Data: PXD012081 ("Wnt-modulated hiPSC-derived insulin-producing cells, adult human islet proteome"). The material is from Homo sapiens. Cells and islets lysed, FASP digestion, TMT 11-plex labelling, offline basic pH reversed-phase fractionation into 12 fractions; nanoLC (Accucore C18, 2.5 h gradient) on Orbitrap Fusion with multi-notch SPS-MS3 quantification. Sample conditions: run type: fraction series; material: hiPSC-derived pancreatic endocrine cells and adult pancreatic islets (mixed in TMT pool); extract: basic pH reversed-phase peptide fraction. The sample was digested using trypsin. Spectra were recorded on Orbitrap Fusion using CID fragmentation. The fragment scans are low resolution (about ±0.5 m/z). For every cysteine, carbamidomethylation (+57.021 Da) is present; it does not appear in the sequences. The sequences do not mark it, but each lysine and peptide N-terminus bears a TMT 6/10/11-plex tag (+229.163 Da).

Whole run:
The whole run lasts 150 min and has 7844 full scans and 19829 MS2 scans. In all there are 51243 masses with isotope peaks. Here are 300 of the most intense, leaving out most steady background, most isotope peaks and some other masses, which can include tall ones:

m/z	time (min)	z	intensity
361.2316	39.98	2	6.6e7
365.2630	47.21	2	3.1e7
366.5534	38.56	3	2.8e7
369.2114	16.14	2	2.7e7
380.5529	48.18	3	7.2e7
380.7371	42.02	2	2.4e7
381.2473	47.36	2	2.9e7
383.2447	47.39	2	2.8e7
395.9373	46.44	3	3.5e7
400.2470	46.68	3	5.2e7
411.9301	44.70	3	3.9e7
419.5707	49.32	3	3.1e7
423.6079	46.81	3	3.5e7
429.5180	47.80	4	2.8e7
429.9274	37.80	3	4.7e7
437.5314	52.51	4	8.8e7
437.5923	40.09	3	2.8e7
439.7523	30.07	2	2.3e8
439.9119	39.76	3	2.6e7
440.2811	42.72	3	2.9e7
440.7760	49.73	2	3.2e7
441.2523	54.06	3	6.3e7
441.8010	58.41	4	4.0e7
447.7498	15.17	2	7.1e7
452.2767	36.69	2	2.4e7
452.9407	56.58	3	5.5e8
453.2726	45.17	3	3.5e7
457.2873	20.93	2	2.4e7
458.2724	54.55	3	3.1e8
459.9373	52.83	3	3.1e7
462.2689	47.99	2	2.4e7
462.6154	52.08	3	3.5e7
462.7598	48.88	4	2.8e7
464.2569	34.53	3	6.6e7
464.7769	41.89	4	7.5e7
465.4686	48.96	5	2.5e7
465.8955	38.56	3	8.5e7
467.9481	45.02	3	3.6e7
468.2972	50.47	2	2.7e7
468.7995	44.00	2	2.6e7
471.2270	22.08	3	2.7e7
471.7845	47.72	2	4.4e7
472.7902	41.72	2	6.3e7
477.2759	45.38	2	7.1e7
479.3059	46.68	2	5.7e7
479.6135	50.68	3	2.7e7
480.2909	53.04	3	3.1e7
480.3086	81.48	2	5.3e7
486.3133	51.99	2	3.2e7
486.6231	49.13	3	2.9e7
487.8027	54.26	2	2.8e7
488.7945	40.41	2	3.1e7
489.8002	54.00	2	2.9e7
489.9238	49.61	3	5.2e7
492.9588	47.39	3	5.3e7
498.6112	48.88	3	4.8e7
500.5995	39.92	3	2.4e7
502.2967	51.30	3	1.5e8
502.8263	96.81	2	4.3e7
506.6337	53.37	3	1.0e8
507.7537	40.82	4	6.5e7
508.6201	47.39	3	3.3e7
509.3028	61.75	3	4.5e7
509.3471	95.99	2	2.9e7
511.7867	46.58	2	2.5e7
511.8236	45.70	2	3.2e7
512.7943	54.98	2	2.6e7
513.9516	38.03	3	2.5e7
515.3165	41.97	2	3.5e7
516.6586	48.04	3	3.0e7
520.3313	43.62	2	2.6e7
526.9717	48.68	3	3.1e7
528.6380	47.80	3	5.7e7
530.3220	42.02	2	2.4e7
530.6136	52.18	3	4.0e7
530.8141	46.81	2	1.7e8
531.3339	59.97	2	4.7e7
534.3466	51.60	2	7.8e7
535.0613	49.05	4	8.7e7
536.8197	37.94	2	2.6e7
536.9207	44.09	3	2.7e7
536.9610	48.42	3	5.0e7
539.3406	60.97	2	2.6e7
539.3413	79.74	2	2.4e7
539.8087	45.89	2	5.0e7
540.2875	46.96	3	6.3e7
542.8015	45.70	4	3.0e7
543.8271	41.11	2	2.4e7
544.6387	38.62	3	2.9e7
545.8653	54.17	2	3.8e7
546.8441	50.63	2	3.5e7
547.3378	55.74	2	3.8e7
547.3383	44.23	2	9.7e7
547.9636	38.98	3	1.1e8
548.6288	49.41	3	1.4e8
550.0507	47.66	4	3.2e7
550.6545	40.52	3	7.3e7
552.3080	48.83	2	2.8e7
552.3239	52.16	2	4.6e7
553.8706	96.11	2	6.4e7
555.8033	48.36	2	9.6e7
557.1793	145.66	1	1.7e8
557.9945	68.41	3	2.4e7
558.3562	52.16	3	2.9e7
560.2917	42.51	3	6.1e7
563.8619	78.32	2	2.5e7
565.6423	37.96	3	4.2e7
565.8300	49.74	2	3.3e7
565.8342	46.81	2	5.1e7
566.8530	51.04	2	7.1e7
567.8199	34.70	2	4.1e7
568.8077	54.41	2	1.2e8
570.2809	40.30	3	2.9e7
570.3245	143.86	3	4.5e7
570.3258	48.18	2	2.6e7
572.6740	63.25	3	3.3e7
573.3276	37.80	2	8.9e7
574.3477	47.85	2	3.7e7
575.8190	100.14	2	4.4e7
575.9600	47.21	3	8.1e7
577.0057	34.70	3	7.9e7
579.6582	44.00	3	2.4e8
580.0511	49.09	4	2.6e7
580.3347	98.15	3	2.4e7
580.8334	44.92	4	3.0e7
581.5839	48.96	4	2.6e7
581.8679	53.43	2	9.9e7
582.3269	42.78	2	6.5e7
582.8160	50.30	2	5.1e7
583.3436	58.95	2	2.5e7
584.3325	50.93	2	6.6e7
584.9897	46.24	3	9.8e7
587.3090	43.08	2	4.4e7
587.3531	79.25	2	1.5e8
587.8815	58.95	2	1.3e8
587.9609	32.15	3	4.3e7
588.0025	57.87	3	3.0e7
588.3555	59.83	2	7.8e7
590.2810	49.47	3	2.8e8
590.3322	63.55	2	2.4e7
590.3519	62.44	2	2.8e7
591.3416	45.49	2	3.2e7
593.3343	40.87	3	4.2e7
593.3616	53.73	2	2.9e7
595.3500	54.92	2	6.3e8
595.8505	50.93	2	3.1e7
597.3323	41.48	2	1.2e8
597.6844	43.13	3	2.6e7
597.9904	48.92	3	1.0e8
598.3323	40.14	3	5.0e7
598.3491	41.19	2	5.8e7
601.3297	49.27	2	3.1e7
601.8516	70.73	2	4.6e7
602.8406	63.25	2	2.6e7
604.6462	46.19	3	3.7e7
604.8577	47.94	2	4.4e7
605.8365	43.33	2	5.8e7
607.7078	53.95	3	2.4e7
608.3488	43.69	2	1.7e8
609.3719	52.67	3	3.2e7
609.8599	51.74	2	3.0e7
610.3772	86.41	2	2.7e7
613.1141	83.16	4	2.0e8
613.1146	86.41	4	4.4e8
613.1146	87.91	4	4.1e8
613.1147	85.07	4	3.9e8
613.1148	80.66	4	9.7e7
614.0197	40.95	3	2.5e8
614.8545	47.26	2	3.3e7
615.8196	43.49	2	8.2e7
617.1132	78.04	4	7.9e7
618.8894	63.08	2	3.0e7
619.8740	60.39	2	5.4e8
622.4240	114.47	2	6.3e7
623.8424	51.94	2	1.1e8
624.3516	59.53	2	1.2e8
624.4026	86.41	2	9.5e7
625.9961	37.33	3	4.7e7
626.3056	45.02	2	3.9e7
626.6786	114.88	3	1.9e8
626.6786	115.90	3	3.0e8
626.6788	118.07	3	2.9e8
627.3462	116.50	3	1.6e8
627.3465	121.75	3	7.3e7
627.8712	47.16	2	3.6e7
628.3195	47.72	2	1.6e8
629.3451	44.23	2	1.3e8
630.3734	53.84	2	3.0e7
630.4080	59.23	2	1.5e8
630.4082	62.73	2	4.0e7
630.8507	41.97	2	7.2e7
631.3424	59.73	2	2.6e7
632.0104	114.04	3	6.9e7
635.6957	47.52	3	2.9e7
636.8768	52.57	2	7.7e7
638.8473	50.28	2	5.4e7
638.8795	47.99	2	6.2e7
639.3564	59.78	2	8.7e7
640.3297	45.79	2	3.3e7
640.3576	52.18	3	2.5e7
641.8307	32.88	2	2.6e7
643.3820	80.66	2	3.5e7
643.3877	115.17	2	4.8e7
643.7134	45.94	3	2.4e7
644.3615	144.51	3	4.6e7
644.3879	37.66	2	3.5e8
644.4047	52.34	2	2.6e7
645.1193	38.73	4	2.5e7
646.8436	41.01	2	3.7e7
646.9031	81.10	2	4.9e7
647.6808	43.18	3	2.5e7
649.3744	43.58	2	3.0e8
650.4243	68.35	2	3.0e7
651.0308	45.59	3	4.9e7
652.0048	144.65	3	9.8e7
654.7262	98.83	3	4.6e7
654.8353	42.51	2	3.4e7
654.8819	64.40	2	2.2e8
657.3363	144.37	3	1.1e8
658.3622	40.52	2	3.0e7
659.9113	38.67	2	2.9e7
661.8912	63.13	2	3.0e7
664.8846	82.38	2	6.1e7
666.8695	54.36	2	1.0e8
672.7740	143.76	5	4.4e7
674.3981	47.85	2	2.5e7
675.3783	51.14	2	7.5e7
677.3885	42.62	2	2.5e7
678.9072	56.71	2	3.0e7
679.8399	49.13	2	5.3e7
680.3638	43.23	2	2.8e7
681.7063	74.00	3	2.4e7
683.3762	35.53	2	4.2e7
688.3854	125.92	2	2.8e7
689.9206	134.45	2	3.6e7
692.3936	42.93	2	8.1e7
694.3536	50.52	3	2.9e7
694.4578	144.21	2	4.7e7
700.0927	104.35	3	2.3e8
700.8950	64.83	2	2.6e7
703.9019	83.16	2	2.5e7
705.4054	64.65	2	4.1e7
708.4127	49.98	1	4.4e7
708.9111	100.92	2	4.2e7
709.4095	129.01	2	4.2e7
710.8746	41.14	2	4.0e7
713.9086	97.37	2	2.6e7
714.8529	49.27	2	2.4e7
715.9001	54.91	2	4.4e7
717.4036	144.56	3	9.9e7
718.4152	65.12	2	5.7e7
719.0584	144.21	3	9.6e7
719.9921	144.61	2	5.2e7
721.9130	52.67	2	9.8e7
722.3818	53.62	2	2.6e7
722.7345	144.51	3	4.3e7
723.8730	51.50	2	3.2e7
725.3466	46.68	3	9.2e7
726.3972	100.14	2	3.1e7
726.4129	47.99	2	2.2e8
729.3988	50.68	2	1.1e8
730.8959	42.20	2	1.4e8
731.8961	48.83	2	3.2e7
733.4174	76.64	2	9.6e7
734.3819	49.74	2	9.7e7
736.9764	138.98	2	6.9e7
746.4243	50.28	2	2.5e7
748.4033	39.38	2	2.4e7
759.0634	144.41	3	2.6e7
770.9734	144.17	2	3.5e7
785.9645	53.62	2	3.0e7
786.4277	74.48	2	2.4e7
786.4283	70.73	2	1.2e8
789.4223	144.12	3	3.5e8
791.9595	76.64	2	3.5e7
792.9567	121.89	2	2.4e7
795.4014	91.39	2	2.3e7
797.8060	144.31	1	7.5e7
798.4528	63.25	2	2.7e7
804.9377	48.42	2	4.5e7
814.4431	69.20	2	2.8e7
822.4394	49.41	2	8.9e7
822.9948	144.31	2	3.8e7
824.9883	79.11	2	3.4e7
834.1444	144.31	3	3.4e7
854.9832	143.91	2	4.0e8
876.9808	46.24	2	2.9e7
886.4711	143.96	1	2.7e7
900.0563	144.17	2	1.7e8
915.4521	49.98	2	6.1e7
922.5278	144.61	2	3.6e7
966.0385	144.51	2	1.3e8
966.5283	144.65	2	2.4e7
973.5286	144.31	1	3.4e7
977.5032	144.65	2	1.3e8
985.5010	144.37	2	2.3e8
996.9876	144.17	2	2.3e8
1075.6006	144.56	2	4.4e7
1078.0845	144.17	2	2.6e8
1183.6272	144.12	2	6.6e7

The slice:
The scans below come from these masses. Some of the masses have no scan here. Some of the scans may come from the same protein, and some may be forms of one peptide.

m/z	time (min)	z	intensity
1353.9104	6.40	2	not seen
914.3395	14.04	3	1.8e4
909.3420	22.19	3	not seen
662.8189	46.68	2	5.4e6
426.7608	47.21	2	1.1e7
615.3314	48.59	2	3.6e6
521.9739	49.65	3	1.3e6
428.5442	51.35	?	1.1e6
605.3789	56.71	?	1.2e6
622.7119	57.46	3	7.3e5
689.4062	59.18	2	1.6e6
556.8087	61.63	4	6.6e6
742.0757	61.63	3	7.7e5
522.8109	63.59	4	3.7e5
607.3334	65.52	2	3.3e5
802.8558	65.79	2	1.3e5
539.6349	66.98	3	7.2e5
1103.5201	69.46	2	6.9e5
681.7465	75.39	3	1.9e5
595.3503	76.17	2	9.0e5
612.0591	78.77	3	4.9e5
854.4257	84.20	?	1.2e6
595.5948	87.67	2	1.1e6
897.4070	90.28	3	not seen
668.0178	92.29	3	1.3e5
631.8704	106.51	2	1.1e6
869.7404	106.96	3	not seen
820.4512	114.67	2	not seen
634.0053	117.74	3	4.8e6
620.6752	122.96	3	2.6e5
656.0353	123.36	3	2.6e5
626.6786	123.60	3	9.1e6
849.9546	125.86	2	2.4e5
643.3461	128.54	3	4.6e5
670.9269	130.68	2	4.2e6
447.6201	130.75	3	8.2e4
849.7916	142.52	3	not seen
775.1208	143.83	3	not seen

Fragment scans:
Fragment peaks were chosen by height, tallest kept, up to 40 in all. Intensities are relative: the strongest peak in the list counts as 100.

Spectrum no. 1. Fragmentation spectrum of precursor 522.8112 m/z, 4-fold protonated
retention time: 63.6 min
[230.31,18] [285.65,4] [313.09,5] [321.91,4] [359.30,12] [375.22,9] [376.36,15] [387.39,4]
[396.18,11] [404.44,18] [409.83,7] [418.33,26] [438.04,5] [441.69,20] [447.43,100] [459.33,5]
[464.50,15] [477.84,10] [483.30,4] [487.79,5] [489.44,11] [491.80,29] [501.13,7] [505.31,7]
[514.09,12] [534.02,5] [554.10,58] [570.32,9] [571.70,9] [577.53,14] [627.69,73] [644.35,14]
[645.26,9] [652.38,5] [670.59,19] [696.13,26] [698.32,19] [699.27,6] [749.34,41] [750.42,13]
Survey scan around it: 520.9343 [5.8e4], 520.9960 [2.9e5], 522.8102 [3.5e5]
Candidate: EPNQHFKPYLK 0.99
Protein: Ectonucleotide pyrophosphatase/phosphodiesterase family member 1 (ENPP1, P22413)
Peak labels: 447.43 b7^3+, 627.69 y6^2+, 554.10 y5^2+, 491.80 b6^2+, 418.33 b5^2+, 696.13 y7^2+, 698.32 b4, 670.59 b7^2+, 376.36 y1, 464.50 y7^3+, 577.53 y10^3+, 359.30 b1, 489.44 y2, 570.32 b3, 699.27 b4 isotope, 652.38 y3

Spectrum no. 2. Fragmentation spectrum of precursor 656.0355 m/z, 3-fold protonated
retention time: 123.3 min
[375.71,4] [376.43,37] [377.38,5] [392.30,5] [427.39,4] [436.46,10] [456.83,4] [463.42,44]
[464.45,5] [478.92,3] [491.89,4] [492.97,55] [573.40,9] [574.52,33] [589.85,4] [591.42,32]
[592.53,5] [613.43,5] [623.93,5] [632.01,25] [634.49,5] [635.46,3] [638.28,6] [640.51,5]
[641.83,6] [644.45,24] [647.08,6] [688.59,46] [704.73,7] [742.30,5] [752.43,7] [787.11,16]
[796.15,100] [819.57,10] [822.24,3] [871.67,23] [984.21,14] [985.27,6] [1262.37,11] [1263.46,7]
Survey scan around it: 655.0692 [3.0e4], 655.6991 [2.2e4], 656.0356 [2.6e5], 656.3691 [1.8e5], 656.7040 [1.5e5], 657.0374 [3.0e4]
Candidate: GVQVEEIYDLQSK 0.99
Protein: Ubiquitin carboxyl-terminal hydrolase BAP1 (BAP1, Q92560)
Peak labels: 796.15 b12^2+, 492.97 b7^2+, 688.59 b10^2+, 463.42 y2, 376.43 y1, 574.52 b8^2+, 591.42 y3, 632.01 b9^2+, 871.67 b6, 787.11 b12-H2O^2+, 436.46 b6^2+, 819.57 y5, 573.40 y3-H2O, 704.73 y4, 752.43 b11^2+, 592.53 y3 isotope, 613.43 b4, 377.38 y1 isotope, 464.45 y2 isotope, 427.39 b6-H2O^2+, 491.89 y6^2+

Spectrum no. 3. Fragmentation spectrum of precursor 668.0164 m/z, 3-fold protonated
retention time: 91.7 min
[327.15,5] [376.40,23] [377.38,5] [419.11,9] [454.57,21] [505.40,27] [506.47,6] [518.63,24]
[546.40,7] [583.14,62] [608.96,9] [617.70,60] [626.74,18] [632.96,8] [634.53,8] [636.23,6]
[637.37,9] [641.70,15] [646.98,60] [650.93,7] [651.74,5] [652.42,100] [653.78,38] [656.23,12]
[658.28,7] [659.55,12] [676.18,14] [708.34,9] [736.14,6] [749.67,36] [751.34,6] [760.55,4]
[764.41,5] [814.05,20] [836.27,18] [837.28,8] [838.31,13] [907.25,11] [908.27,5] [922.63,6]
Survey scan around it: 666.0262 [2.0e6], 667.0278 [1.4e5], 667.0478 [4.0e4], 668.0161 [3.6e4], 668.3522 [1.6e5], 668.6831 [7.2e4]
Candidate: M(ox)M(ox)LAQAQESVFEK 0.99
Protein: Rhophilin-2 (RHPN2, Q8IUC4)
Peak labels: 652.42 y3, 583.14 b8^2+, 749.67 b11^2+, 505.40 y2, 518.63 b7^2+, 376.40 y1 or y4^2+, 454.57 b6^2+, 626.74 b9^2+, 836.27 b5, 676.18 b10^2+, 838.31 y5, 708.34 b4, 637.37 b3, 837.28 b5 isotope, 751.34 y4, 506.47 y2 isotope

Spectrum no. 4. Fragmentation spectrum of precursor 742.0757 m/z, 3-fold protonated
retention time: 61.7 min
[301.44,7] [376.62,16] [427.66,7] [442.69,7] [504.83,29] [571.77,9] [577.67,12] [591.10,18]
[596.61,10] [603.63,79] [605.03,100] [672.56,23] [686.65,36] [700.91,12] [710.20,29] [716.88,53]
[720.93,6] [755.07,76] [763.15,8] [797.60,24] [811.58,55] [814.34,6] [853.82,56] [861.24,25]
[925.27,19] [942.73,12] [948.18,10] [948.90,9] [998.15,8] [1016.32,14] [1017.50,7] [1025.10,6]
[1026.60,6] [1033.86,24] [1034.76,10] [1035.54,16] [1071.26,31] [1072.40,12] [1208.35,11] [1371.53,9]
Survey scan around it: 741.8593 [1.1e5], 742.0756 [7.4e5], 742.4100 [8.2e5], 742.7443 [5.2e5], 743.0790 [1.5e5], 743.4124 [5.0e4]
Candidate: VLEENQEHYHIVQK 0.99
Protein: Nuclear pore complex protein Nup107 (NUP107, P57740)
Peak labels: 605.03 b8^2+, 603.63 y3, 755.07 b10^2+, 853.82 y5, 811.58 b11^2+, 716.88 y4, 686.65 b9^2+, 861.24 b12^2+, 797.60 b5-NH3, 672.56 a4, 925.27 b13^2+, 376.62 y1, 577.67 y7^2+, 942.73 b6, 948.90 y13^2+, 571.77 b3, 763.15 y10^2+, 427.66 y5^2+, 301.44 a1, 442.69 b2

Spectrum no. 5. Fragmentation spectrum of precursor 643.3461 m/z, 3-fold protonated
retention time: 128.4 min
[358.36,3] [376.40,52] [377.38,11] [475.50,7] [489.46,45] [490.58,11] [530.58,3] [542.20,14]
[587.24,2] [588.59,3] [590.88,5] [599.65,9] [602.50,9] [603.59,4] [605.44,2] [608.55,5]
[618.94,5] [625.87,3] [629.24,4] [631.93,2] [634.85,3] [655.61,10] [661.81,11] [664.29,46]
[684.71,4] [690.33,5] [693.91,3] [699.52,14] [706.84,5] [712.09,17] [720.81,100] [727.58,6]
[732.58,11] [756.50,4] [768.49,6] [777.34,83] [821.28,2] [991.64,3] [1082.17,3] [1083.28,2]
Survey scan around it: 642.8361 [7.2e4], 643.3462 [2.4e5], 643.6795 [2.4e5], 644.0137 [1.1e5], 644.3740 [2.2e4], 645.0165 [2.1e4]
Candidate: MR(cit)SSENFDELLK 0.55; else MRSSEN(deam)FDELLK 0.35; else something unlisted 0.10
Localization is not certain.
Protein: Cellular retinoic acid-binding protein 1 (CRABP1, P29762)
Peak labels, assuming the first: 720.81 b10^2+, 777.34 b11^2+, 376.40 y1, 664.29 b9^2+, 489.46 y2, 542.20 b7^2+, 490.58 y2 isotope, 377.38 y1 isotope, 599.65 b8^2+, 602.50 y3, 618.94 y8^2+, 603.59 y3 isotope, 358.36 y1-H2O, 821.28 b5, 605.44 b3

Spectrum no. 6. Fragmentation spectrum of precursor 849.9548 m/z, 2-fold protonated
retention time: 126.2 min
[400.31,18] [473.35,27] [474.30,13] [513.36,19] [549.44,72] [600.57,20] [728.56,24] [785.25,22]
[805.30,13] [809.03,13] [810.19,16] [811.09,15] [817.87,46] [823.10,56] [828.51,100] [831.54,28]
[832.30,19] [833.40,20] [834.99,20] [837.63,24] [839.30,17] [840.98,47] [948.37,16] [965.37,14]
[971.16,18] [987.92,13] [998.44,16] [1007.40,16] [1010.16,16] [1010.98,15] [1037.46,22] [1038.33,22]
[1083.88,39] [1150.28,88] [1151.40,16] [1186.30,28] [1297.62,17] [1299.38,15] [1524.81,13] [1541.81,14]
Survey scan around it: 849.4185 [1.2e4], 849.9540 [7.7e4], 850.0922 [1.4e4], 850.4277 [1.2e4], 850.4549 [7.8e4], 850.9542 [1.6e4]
Candidate: GLLSQGYSDFINR 0.99
Protein: ATP-dependent RNA helicase DDX1 (DDX1, Q92499)
Peak labels: 1150.28 b9, 549.44 y4, 840.98 prec-H2O^2+, 1186.30 y10, 728.56 b5, 785.25 b6, 600.57 b4, 513.36 b3, 400.31 b2, 1297.62 b10, 1151.40 b9 isotope, 948.37 b7, 1299.38 y11, 1524.81 b12

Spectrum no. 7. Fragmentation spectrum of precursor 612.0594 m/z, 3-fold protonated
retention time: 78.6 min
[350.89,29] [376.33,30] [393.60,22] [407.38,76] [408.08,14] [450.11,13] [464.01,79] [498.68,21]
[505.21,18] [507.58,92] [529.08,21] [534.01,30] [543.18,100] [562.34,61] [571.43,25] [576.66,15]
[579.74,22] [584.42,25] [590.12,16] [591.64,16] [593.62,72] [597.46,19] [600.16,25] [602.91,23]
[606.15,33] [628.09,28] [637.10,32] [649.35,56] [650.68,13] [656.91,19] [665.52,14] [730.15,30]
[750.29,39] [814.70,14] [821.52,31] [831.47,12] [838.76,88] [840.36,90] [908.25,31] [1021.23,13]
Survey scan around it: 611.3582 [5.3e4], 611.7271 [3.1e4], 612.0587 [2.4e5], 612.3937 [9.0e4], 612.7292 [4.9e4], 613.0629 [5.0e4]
Candidate: KLLLSATSGEK 0.99
Protein: RNA-binding protein 28 (RBM28, Q9NW13)
Peak labels: 543.18 b6^2+, 507.58 b5^2+, 464.01 b4^2+, 407.38 b3^2+, 593.62 b7^2+, 562.34 y3, 649.35 y4, 750.29 y5, 606.15 prec-H2O^3+, 637.10 b8^2+, 821.52 y6, 908.25 y7, 534.01 b6-H2O^2+, 730.15 b10^2+, 376.33 y1, 350.89 b2^2+, 628.09 b8-H2O^2+, 584.42 b7-H2O^2+, 505.21 y2, 665.52 b9^2+

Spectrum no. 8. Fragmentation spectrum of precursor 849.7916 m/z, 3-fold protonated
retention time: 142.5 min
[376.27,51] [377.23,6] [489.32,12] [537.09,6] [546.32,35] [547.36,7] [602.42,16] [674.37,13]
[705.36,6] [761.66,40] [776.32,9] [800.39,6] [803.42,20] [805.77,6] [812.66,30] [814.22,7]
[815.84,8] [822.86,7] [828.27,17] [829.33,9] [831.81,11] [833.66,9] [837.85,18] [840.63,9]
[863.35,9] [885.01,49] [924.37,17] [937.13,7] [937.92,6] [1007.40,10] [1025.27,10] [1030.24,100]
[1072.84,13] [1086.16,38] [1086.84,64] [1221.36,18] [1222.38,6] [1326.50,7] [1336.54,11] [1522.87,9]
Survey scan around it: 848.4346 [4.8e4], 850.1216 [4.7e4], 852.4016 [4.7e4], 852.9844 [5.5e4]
Candidate: AIYQASGSTIDWTYSQGIK 0.99
Protein: Carboxypeptidase A1 (CPA1, P15085)
Peak labels: 1030.24 b17^2+, 1086.84 b18^2+, 376.27 y1, 885.01 b14-H2O^2+, 546.32 y3, 812.66 b13^2+, 803.42 b13-H2O^2+, 1221.36 b10, 924.37 y6, 602.42 b10-H2O^2+, 674.37 y4, 489.32 y2, 1336.54 b11, 1007.40 b8, 1025.27 y7, 776.32 b5, 863.35 b6, 1326.50 y9, 814.22 y12^2+, 547.36 y3 isotope, 705.36 b4, 1222.38 b10 isotope, 377.23 y1 isotope

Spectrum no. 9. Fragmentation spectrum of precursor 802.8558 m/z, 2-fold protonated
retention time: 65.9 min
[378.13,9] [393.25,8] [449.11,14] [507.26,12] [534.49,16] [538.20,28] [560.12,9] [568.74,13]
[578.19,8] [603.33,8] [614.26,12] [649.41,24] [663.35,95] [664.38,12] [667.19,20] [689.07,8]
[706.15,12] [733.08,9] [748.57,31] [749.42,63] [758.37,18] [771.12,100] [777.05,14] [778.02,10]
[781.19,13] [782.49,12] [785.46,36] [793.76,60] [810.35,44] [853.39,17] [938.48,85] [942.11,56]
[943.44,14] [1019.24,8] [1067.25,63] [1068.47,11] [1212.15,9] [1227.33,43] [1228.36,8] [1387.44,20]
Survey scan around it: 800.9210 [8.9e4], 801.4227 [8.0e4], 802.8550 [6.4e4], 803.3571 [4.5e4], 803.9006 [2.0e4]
Candidate: YNGVFQECCQA 0.99
Protein: Albumin (ALB, P02769, Bos taurus), a common contaminant
Peak labels: 663.35 b4, 938.48 b6, 1067.25 b7, 793.76 prec-H2O^2+, 942.11 y7, 810.35 b5, 1227.33 b8, 538.20 y4, 667.19 y5, 1387.44 b9, 664.38 b4 isotope, 507.26 b2, 378.13 y3, 393.25 b1, 1228.36 b8 isotope

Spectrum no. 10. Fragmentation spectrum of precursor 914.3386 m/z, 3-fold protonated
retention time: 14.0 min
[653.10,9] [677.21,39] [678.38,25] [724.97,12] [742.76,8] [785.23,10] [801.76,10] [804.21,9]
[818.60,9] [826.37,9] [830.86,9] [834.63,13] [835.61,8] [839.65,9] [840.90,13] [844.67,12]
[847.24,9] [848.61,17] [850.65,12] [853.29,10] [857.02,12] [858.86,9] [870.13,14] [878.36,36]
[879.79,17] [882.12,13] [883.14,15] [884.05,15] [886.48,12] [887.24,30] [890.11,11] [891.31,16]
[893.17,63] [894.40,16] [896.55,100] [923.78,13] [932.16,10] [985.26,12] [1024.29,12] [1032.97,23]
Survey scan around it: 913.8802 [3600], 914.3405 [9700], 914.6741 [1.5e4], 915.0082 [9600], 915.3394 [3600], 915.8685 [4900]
Candidate: CDGDPDCEDGSDESPEQCHM(ox)R 0.60; else something unlisted 0.40
Protein: Very low-density lipoprotein receptor (VLDLR, P98155), if the peptide is right
Peak labels: 677.21 b4, 1032.97 y17^2+, 724.97 y12^2+

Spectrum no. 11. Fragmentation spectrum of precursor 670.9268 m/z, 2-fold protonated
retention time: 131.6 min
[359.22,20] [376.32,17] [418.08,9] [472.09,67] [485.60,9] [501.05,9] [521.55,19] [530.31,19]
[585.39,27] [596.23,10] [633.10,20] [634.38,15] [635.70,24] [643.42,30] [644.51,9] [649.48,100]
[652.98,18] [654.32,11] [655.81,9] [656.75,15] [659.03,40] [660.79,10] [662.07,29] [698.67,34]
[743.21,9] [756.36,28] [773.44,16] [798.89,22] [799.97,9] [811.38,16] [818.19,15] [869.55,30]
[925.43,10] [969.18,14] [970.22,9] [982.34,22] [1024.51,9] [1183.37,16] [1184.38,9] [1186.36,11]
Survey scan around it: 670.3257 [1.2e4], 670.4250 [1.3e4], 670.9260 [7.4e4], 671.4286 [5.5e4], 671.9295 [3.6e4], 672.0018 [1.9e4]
Candidate: ELLIIGGVAAR 0.99
Protein: ATP-dependent RNA helicase DDX1 (DDX1, Q92499)
Peak labels: 472.09 b2, 698.67 b4, 643.42 y7, 869.55 y9, 662.07 prec-H2O^2+, 756.36 y8, 585.39 b3, 359.22 b1, 530.31 y6, 811.38 b5, 925.43 b7, 644.51 y7 isotope, 1024.51 b8

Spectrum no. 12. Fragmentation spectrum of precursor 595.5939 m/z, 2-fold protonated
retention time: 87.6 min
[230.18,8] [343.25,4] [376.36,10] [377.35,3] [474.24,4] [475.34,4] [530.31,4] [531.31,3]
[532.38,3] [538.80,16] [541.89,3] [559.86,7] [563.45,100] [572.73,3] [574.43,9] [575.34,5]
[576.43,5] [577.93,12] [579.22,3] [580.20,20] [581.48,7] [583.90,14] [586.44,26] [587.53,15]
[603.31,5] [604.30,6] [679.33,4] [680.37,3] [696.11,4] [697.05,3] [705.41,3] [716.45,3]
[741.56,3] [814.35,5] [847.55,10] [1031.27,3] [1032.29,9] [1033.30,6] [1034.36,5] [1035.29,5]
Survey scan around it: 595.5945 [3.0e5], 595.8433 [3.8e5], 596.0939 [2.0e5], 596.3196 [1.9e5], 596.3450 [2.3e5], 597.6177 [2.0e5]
Candidate: no confident match

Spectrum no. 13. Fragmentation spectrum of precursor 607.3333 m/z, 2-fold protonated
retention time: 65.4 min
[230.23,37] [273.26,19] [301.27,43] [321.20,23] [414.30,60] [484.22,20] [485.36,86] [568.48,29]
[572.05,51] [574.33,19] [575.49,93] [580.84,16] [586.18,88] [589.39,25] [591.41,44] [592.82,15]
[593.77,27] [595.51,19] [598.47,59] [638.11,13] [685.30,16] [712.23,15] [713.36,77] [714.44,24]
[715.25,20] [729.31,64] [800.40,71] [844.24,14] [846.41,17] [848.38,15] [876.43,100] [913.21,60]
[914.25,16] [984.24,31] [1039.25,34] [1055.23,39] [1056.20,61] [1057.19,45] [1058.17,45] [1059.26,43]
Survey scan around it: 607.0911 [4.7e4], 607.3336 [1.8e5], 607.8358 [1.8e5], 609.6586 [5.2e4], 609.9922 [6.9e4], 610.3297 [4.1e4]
Candidate: ALAPMYYR 0.99
Protein: Ras-related protein Rab-22A (RAB22A, Q9UL26)
Peak labels: 876.43 b6, 485.36 b3, 713.36 b5, 800.40 y6, 729.31 y5, 414.30 b2, 598.47 prec-H2O^2+, 301.27 b1, 714.44 b5 isotope, 321.20 y2-NH3, 484.22 y3-NH3, 273.26 a1, 712.23 y5-NH3

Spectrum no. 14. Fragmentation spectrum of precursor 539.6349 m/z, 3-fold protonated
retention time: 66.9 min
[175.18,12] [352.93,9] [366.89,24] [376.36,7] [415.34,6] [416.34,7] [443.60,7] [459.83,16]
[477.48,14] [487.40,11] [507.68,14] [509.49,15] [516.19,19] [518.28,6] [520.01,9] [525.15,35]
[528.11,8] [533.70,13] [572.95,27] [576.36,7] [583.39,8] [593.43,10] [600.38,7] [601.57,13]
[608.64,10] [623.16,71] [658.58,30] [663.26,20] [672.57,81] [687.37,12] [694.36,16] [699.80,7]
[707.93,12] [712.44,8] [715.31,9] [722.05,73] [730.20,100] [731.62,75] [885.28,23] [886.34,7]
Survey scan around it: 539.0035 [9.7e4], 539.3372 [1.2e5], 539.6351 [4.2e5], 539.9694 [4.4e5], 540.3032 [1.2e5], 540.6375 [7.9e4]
Candidate: WCRPTSLNVVR 0.99
Protein: Translation initiation factor eIF2B subunit epsilon (EIF2B5, Q13144)
Peak labels: 672.57 b9^2+, 722.05 b10^2+, 623.16 b8^2+, 366.89 b3^2+, 509.49 b6^2+, 601.57 y10^2+, 533.70 prec-H2O^3+, 175.18 y1, 687.37 y6, 487.40 y4, 715.31 b3-NH3, 583.39 y5-NH3, 416.34 b1, 600.38 y5, 443.60 y8^2+, 576.36 b2, 415.34 b4^2+

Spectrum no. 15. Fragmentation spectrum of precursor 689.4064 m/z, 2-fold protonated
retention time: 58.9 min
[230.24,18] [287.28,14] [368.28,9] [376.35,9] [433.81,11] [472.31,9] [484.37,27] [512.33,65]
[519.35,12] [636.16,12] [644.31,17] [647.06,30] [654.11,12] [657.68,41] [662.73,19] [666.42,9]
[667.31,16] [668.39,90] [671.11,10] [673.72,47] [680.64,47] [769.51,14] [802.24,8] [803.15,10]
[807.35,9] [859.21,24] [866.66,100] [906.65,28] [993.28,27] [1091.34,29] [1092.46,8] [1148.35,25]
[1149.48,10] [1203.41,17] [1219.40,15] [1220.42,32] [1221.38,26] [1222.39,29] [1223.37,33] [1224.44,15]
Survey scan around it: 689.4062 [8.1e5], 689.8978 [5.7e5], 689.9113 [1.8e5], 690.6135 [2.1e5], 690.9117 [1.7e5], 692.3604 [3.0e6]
Candidate: GPQPPTVSPIR 0.99
Protein: 28S rRNA (cytosine(4447)-C(5))-methyltransferase (NOP2, P46087)
Peak labels: 866.66 y8, 512.33 b3, 680.64 prec-H2O^2+, 906.65 b7, 484.37 a3, 287.28 b1, 769.51 y7, 433.81 y8^2+, 368.28 y3-NH3, 807.35 b6, 472.31 y4, 376.35 y7-H2O^2+

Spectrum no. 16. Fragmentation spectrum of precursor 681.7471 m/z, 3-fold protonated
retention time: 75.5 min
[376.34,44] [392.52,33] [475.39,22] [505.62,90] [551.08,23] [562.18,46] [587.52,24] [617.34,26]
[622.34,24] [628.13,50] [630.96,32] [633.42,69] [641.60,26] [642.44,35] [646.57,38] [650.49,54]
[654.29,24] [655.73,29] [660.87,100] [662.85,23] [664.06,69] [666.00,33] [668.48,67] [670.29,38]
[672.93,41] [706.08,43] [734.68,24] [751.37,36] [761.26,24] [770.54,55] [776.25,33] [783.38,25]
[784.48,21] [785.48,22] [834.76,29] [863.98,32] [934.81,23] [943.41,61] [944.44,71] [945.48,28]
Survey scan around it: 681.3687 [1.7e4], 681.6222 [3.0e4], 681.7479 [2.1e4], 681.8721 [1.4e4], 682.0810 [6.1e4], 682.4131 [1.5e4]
Candidate: KPVPELCQGTVK 0.99
Protein: BMP-binding endothelial regulator protein (BMPER, Q8N8U9)
Peak labels: 505.62 b5^2+, 633.42 y4, 562.18 b6^2+, 376.34 y1, 706.08 b8^2+, 392.52 b3^2+, 630.96 y9^2+, 834.76 b11^2+, 783.38 b3, 587.52 b1, 761.26 y5, 734.68 b9^2+, 475.39 y2

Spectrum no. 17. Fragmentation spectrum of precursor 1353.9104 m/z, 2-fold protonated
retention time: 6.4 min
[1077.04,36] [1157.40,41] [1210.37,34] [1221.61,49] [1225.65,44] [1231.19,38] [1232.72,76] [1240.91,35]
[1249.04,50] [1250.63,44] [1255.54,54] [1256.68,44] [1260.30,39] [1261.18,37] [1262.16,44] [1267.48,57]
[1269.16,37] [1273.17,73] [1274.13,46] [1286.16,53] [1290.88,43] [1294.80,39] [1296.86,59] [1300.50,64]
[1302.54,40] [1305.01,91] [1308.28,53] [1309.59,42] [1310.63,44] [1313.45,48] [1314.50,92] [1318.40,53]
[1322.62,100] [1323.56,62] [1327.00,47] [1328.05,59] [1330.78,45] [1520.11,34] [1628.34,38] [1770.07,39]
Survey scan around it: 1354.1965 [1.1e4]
Candidate: no confident match

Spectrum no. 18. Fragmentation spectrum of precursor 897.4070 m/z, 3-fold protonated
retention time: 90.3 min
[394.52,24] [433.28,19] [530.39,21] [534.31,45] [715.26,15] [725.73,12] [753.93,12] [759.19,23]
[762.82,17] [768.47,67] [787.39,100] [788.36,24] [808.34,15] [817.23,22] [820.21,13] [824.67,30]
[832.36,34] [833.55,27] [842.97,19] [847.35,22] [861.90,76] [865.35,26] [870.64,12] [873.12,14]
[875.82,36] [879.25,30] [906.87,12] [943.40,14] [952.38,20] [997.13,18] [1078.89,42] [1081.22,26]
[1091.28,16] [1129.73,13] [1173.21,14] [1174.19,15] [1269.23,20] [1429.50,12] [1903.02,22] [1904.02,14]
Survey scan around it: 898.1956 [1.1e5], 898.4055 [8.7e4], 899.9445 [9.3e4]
Candidate: SFDCEESGQCWCQPGVTGK 0.90
Protein: Laminin subunit alpha-2 (LAMA2, P24043)
Peak labels: 787.39 y6, 534.31 y3, 1078.89 b16^2+, 879.25 b12-H2O^2+, 788.36 y6 isotope, 394.52 y6^2+, 847.35 y13^2+, 952.38 b13^2+, 1269.23 b9, 433.28 y2, 997.13 b6, 808.34 b11^2+, 715.26 b10^2+, 943.40 b13-H2O^2+, 1129.73 b17^2+, 1429.50 b10

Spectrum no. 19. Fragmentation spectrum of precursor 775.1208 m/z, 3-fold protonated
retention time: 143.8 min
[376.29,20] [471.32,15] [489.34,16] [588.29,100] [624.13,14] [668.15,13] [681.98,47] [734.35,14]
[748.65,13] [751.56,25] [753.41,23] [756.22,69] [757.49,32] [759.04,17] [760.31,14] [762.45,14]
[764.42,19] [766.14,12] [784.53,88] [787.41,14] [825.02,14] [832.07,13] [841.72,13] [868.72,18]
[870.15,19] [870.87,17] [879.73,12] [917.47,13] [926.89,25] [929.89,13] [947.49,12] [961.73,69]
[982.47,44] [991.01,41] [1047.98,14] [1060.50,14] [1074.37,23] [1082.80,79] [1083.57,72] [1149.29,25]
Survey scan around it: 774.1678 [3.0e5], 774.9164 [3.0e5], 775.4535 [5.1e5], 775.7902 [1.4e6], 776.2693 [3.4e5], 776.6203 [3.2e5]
Candidate: IQIGN(deam)TYEGRPIYVLK 0.95
Protein: Carboxypeptidase A1 (CPA1, P15085)
Peak labels: 588.29 y3, 784.53 y11^2+, 961.73 y6, 756.22 b5, 681.98 b10^2+, 991.01 y15^2+, 926.89 y14^2+, 751.56 y4, 376.29 y1, 868.72 b13^2+, 870.87 y13^2+, 489.34 y2, 471.32 b2, 734.35 y10^2+ or y4-NH3, 787.41 b12^2+

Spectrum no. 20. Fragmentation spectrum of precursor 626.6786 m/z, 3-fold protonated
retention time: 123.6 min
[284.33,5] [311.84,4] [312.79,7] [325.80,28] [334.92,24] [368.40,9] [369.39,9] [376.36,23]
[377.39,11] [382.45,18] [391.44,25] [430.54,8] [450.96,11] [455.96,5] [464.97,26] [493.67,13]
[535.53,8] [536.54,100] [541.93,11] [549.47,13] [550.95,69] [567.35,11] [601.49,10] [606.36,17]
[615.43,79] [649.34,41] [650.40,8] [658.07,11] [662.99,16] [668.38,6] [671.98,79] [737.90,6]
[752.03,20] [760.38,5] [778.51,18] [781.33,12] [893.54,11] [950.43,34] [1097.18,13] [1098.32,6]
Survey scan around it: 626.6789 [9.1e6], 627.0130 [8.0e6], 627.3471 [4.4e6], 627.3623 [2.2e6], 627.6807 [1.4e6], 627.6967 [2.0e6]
Candidate: SLHTLFGDELCK 0.99
Protein: Albumin (ALB, P02769, Bos taurus), a common contaminant
Peak labels: 536.54 y2, 615.43 b9^2+, 671.98 b10^2+, 550.95 b8^2+, 649.34 y3, 950.43 y6, 464.97 b6^2+, 391.44 b5^2+, 334.92 b4^2+, 376.36 y1, 752.03 b11^2+, 778.51 y4, 662.99 b10-H2O^2+, 493.67 b7^2+, 549.47 y7^2+, 781.33 b5 or y11^2+, 567.35 b3, 541.93 b8-H2O^2+, 893.54 y5, 668.38 b4, 284.33 b3^2+, 760.38 y4-H2O, 455.96 b6-H2O^2+

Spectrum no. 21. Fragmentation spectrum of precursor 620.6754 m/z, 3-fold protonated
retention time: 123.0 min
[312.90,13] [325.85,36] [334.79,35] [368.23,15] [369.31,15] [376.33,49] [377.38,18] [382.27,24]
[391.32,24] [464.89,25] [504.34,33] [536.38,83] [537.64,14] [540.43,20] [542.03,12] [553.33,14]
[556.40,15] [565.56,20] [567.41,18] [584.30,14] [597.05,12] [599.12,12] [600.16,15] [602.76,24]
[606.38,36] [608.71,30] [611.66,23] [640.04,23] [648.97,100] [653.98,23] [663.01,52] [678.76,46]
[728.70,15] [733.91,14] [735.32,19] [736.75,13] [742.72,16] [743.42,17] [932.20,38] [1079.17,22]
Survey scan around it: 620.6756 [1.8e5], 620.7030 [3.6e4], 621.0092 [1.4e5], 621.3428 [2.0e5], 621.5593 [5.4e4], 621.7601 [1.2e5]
Relative to scan 20, this peptide measures about 18.01 Da lighter. Shared peaks include that scan's b3, b4^2+, b5^2+, b6^2+, y1 and y2. Moved by the same mass, divided by the ion's charge: that scan's b8^2+ to 542.03, b9^2+ to 606.38, b10^2+ to 663.01, b11^2+ to 742.72, y6 to 932.20.
Candidate: SLHTLFGD(-h2o)ELCK 0.85; else something unlisted 0.15
Protein: Albumin (ALB, P02769, Bos taurus), a common contaminant
Peak labels: 536.38 y2, 663.01 b10^2+, 376.33 y1, 932.20 y6, 606.38 b9^2+, 334.79 b4^2+, 464.89 b6^2+, 391.32 b5^2+, 653.98 b10-H2O^2+, 540.43 y7^2+, 567.41 b3, 377.38 y1 isotope, 742.72 b11^2+, 733.91 b11-H2O^2+, 597.05 y8^2+, 542.03 b8^2+

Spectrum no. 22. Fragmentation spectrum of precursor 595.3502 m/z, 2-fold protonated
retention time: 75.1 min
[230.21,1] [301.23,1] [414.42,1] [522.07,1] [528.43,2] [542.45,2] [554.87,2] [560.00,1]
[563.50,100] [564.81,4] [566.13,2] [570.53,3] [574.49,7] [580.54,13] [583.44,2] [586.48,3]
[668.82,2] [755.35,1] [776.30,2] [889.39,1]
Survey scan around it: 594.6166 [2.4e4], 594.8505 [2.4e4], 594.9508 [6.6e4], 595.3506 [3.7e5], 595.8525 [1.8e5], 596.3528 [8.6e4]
Candidate: ALGVNAM(ox)LR 0.90
Protein: Cellular retinoic acid-binding protein 1 (CRABP1, P29762)
Peak labels: 586.48 prec-H2O^2+, 570.53 b4, 776.30 y7

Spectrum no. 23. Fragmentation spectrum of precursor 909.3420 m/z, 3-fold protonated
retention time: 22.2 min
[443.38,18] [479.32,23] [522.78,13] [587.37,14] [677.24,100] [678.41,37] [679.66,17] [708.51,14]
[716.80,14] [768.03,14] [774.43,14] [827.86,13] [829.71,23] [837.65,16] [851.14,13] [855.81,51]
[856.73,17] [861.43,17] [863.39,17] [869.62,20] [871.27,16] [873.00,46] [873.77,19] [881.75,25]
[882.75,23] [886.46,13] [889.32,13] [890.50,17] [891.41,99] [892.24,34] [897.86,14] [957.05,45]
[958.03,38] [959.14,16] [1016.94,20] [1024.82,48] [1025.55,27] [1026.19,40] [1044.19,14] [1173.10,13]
Candidate: CDGDPDCEDGSDESPEQCHMR at M+1 0.90
Protein: Very low-density lipoprotein receptor (VLDLR, P98155)
Peak labels: 677.24 b4, 1024.82 y17^2+, 678.41 b4 isotope, 479.32 y7^2+, 443.38 y3, 871.27 b6-H2O, 587.37 y9^2+, 774.43 y13^2+ or b5, 768.03 b12-H2O^2+, 716.80 y12^2+, 1044.19 y8, 889.32 b6, 522.78 y8^2+

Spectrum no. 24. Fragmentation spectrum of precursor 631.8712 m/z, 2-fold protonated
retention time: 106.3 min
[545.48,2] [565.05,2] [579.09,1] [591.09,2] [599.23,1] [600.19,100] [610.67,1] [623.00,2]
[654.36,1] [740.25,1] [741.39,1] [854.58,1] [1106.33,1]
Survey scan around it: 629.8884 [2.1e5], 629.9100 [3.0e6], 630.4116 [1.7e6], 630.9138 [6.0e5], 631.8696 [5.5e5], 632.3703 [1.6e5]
Candidate: SVEM(ox)LILGR 0.60; else something unlisted 0.40
Protein: Solute carrier family 2, facilitated glucose transporter member 3 (SLC2A3, P11169) (or a close relative), if the peptide is right
Peak labels: 623.00 prec-H2O^2+

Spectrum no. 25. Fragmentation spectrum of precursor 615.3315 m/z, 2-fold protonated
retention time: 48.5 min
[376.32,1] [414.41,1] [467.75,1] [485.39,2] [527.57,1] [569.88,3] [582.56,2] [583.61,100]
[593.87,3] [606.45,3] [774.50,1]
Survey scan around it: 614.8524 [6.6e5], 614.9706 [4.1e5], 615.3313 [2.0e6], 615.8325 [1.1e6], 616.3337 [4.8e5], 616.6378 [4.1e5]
Candidate: ALAPM(ox)YYR 0.90
Protein: Ras-related protein Rab-22A (RAB22A, Q9UL26)
Peak labels: 606.45 prec-H2O^2+

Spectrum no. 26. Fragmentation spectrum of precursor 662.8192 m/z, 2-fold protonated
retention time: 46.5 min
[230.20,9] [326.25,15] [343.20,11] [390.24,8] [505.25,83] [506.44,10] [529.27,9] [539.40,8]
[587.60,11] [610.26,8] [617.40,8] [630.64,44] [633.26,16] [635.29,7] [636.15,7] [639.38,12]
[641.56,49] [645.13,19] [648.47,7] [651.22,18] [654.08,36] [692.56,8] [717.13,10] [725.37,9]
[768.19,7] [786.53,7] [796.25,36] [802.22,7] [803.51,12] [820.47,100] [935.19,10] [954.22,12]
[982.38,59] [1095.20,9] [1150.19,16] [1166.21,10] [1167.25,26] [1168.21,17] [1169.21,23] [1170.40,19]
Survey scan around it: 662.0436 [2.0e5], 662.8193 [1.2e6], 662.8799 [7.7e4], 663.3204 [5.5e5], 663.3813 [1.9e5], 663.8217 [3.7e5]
Candidate: CDQYWPAR 0.99
Protein: Receptor-type tyrosine-protein phosphatase F (PTPRF, P10586)
Peak labels: 820.47 y6, 505.25 b2, 982.38 b5, 654.08 prec-H2O^2+, 796.25 b4, 633.26 b3, 326.25 y3-NH3, 343.20 y3, 935.19 y7, 506.44 b2 isotope, 529.27 y4, 390.24 b1, 692.56 y5, 802.22 y6-H2O, 768.19 a4

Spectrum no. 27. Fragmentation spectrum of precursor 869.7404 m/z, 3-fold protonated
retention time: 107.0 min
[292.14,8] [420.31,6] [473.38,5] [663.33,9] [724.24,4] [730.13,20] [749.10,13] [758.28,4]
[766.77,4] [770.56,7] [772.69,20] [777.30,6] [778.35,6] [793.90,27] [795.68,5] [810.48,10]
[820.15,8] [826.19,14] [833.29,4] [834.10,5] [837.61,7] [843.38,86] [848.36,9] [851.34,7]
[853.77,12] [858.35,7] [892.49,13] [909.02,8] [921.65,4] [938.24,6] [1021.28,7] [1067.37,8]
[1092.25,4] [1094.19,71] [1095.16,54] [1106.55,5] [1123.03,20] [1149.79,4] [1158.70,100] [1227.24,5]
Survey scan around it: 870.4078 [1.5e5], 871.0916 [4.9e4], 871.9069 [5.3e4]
Compared with scan 9, this peptide measures about 1002.50 Da heavier. Shared peaks include that scan's b4, b5 and b7.
Candidate: YNGVFQECCQAEDKGACL 0.99
Protein: Albumin (ALB, P02769, Bos taurus), a common contaminant
Peak labels: 1158.70 b16^2+, 1094.19 b14^2+, 793.90 b11^2+, 1123.03 b15^2+, 892.49 y6, 810.48 b5, 663.33 b4, 1067.37 b7, 292.14 y2, 858.35 b12^2+, 420.31 y4, 777.30 y5, 758.28 b10^2+

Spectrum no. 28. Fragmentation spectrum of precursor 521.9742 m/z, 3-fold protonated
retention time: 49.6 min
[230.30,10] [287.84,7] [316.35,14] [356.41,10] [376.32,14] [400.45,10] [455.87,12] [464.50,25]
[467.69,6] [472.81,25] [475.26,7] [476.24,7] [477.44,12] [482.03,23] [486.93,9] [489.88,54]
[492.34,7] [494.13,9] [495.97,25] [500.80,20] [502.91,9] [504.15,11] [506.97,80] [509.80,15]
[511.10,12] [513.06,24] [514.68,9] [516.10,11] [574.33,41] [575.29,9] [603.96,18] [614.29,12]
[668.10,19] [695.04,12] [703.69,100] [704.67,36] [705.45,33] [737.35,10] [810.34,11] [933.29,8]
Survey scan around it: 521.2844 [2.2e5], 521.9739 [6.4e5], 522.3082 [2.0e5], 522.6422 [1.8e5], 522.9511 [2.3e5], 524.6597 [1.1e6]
Candidate: NMRPVYPTK 0.99
Protein: Ectonucleotide pyrophosphatase/phosphodiesterase family member 1 (ENPP1, P22413)
Peak labels: 574.33 y3, 495.97 b6^2+, 376.32 y1, 316.35 b3^2+ or a1, 614.29 b3-NH3, 477.44 y2, 516.10 prec-H2O^3+, 737.35 y4, 486.93 b6-H2O^2+, 575.29 y3 isotope, 475.26 b2, 287.84 y3^2+, 467.69 y6^2+

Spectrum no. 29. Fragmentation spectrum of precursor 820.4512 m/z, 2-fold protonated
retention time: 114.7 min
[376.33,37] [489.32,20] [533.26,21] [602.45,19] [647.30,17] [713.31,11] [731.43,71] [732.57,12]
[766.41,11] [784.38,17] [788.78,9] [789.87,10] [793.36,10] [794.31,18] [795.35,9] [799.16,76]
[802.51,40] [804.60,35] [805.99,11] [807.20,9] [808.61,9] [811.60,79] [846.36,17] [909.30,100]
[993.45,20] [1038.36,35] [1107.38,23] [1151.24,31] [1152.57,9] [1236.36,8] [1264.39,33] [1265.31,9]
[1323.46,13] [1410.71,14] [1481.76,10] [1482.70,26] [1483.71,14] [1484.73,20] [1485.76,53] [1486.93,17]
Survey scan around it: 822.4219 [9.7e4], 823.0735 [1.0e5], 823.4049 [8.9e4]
Candidate: SSENFDELLK 0.99
Protein: Cellular retinoic acid-binding protein 1 (CRABP1, P29762)
Peak labels: 909.30 b6, 811.60 prec-H2O^2+, 731.43 y4, 376.33 y1, 1038.36 b7, 1264.39 b9, 1151.24 b8, 1107.38 y7, 533.26 b3, 993.45 y6, 489.32 y2, 602.45 y3, 794.31 b5, 846.36 y5, 647.30 b4, 1323.46 y9, 732.57 y4 isotope, 713.31 y4-H2O, 795.35 b5 isotope, 1265.31 b9 isotope

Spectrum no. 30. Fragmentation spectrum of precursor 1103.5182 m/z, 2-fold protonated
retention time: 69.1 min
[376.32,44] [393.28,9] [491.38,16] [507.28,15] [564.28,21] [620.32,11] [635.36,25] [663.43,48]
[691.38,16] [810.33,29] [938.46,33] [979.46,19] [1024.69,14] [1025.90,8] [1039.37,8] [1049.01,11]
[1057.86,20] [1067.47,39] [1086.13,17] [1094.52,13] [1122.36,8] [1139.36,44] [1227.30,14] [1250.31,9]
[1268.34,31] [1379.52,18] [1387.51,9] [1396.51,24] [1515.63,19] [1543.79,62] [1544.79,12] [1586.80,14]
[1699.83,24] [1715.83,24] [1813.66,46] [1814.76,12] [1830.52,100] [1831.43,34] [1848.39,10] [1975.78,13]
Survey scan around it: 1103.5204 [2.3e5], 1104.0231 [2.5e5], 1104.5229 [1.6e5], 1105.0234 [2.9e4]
Against scan 27, this peptide measures about 401.18 Da lighter. The peaks in common include that scan's b4, b5 and b7. Shifted by that mass: scan 27's y5 to 376.32 (y1 here), y6 to 491.38 (y2 here).
Candidate: YNGVFQECCQAEDK 0.99
Protein: Albumin (ALB, P02769, Bos taurus), a common contaminant
Peak labels: 1830.52 b13, 1543.79 y10, 663.43 b4, 1813.66 y13, 376.32 y1, 1139.36 y7, 1067.47 b7, 1831.43 b13 isotope, 938.46 b6, 1268.34 y8, 810.33 b5, 635.36 a4, 1396.51 y9, 1715.83 b12, 1699.83 y12, 564.28 b3, 979.46 y6, 1515.63 b10, 1379.52 y9-NH3, 691.38 y4, 491.38 y2, 507.28 b2, 1586.80 b11, 1094.52 prec-H2O^2+, 1544.79 y10 isotope, 1814.76 y13 isotope, 620.32 y3, 1387.51 b9, 393.28 b1, 1122.36 y7-NH3, 1039.37 a7

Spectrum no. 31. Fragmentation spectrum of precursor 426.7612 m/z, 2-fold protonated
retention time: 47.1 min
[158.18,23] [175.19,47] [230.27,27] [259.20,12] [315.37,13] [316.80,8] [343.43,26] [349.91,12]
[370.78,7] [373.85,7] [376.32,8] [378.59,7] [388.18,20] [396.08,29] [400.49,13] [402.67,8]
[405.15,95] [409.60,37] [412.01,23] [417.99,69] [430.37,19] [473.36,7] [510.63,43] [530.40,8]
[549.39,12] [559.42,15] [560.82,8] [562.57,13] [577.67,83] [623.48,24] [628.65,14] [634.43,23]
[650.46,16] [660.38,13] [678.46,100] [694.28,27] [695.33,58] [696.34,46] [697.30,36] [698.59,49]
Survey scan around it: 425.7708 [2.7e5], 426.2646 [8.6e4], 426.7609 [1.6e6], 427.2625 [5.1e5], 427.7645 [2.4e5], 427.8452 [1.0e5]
Candidate: unknown

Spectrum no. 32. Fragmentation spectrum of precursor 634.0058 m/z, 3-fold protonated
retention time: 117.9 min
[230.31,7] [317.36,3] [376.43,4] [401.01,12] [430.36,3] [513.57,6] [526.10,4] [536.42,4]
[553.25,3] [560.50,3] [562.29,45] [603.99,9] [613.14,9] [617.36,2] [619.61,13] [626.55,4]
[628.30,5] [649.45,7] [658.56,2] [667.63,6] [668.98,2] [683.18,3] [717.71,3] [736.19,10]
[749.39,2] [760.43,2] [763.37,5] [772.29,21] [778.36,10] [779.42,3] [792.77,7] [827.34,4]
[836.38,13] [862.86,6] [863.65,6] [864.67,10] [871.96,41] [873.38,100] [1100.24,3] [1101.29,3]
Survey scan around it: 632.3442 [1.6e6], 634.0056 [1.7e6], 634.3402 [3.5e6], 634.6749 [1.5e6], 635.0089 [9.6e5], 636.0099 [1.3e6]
Relative to scan 20, this peptide measures about 21.98 Da heavier. The peaks in common include scan 20's y1, y2 and y3. Shifted by that mass, divided by the ion's charge: scan 20's b9^2+ to 626.55, b10^2+ to 683.18, y7^2+ to 560.50.
Candidate: SLHTLFGDELCK plus a sodium ion in place of a proton (+21.982 Da), site not determined 0.90
Protein: Albumin (ALB, P02769, Bos taurus), a common contaminant
Peak labels: 401.01 y4^2+, 736.19 y10^2+, 649.45 y3, 792.77 y11^2+, 667.63 y9^2+, 628.30 prec-H2O^3+, 376.43 y1, 626.55 b9^2+, 536.42 y2, 430.36 b2, 683.18 b10^2+, 560.50 y7^2+, 317.36 b1, 658.56 y9-H2O^2+

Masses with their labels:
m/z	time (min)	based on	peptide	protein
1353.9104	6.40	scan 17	unknown	-
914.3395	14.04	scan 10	CDGDPDCEDGSDESPEQCHM(ox)R (uncertain)	VLDLR, if the peptide is right
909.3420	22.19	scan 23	CDGDPDCEDGSDESPEQCHMR at M+1	VLDLR
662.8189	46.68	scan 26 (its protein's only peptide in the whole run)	CDQYWPAR	PTPRF (rests on one peptide)
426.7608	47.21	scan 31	unknown	-
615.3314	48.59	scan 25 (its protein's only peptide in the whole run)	ALAPM(ox)YYR	RAB22A (rests on one peptide)
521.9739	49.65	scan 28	NMRPVYPTK	ENPP1
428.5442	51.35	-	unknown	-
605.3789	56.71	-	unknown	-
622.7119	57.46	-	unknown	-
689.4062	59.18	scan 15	GPQPPTVSPIR	NOP2
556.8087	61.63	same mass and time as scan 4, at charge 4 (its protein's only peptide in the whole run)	VLEENQEHYHIVQK	NUP107 (rests on one peptide)
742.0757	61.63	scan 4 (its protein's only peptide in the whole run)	VLEENQEHYHIVQK	NUP107 (rests on one peptide)
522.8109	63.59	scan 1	EPNQHFKPYLK	ENPP1
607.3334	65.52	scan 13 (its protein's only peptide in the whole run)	ALAPMYYR	RAB22A (rests on one peptide)
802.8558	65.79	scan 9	YNGVFQECCQA	ALB of Bos taurus, a contaminant
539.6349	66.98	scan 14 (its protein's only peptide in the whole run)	WCRPTSLNVVR	EIF2B5 (rests on one peptide)
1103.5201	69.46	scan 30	YNGVFQECCQAEDK	ALB of Bos taurus, a contaminant
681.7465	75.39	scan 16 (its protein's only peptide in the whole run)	KPVPELCQGTVK	BMPER (rests on one peptide)
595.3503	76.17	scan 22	ALGVNAM(ox)LR	CRABP1
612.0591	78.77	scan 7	KLLLSATSGEK	RBM28
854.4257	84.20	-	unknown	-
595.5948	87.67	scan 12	unknown	-
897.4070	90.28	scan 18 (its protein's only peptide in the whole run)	SFDCEESGQCWCQPGVTGK	LAMA2 (rests on one peptide)
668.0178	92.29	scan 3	M(ox)M(ox)LAQAQESVFEK	RHPN2
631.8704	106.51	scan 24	SVEM(ox)LILGR (uncertain)	SLC2A3 (or a close relative), if the peptide is right
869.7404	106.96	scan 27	YNGVFQECCQAEDKGACL	ALB of Bos taurus, a contaminant
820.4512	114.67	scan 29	SSENFDELLK	CRABP1
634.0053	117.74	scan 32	SLHTLFGDELCK + a sodium ion in place of a proton (+21.982 Da) (site open)	ALB of Bos taurus, a contaminant
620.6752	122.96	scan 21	SLHTLFGD(-h2o)ELCK	ALB of Bos taurus, a contaminant
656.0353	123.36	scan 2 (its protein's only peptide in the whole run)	GVQVEEIYDLQSK	BAP1 (rests on one peptide)
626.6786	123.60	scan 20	SLHTLFGDELCK	ALB of Bos taurus, a contaminant
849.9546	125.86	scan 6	GLLSQGYSDFINR	DDX1
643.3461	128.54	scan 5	MR(cit)SSENFDELLK (site uncertain)	CRABP1
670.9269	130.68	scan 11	ELLIIGGVAAR	DDX1
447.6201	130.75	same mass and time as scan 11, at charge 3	ELLIIGGVAAR	DDX1
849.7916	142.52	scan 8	AIYQASGSTIDWTYSQGIK	CPA1
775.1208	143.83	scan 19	IQIGN(deam)TYEGRPIYVLK	CPA1

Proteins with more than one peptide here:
- Scans 1 and 28: 2 peptides of Ectonucleotide pyrophosphatase/phosphodiesterase family member 1 (ENPP1, P22413). These scans cover residues 247-255 and 482-492 of its 925 residues.
- Scans 5, 22 and 29: 3 peptides of Cellular retinoic acid-binding protein 1 (CRABP1, P29762). These scans cover residues 10-30 of its 137 residues.
- Scans 6 and 11: 2 peptides of ATP-dependent RNA helicase DDX1 (DDX1, Q92499). These scans cover residues 320-330 and 374-386 of its 740 residues.
- Scans 8 and 19: 2 peptides of Carboxypeptidase A1 (CPA1, P15085). These scans cover residues 146-161 and 356-374 of its 419 residues.
- Scans 9, 20, 21, 27, 30 and 32: 4 peptides of Albumin (ALB, P02769, Bos taurus), a common contaminant. These scans cover residues 89-100 and 184-201 of its 607 residues.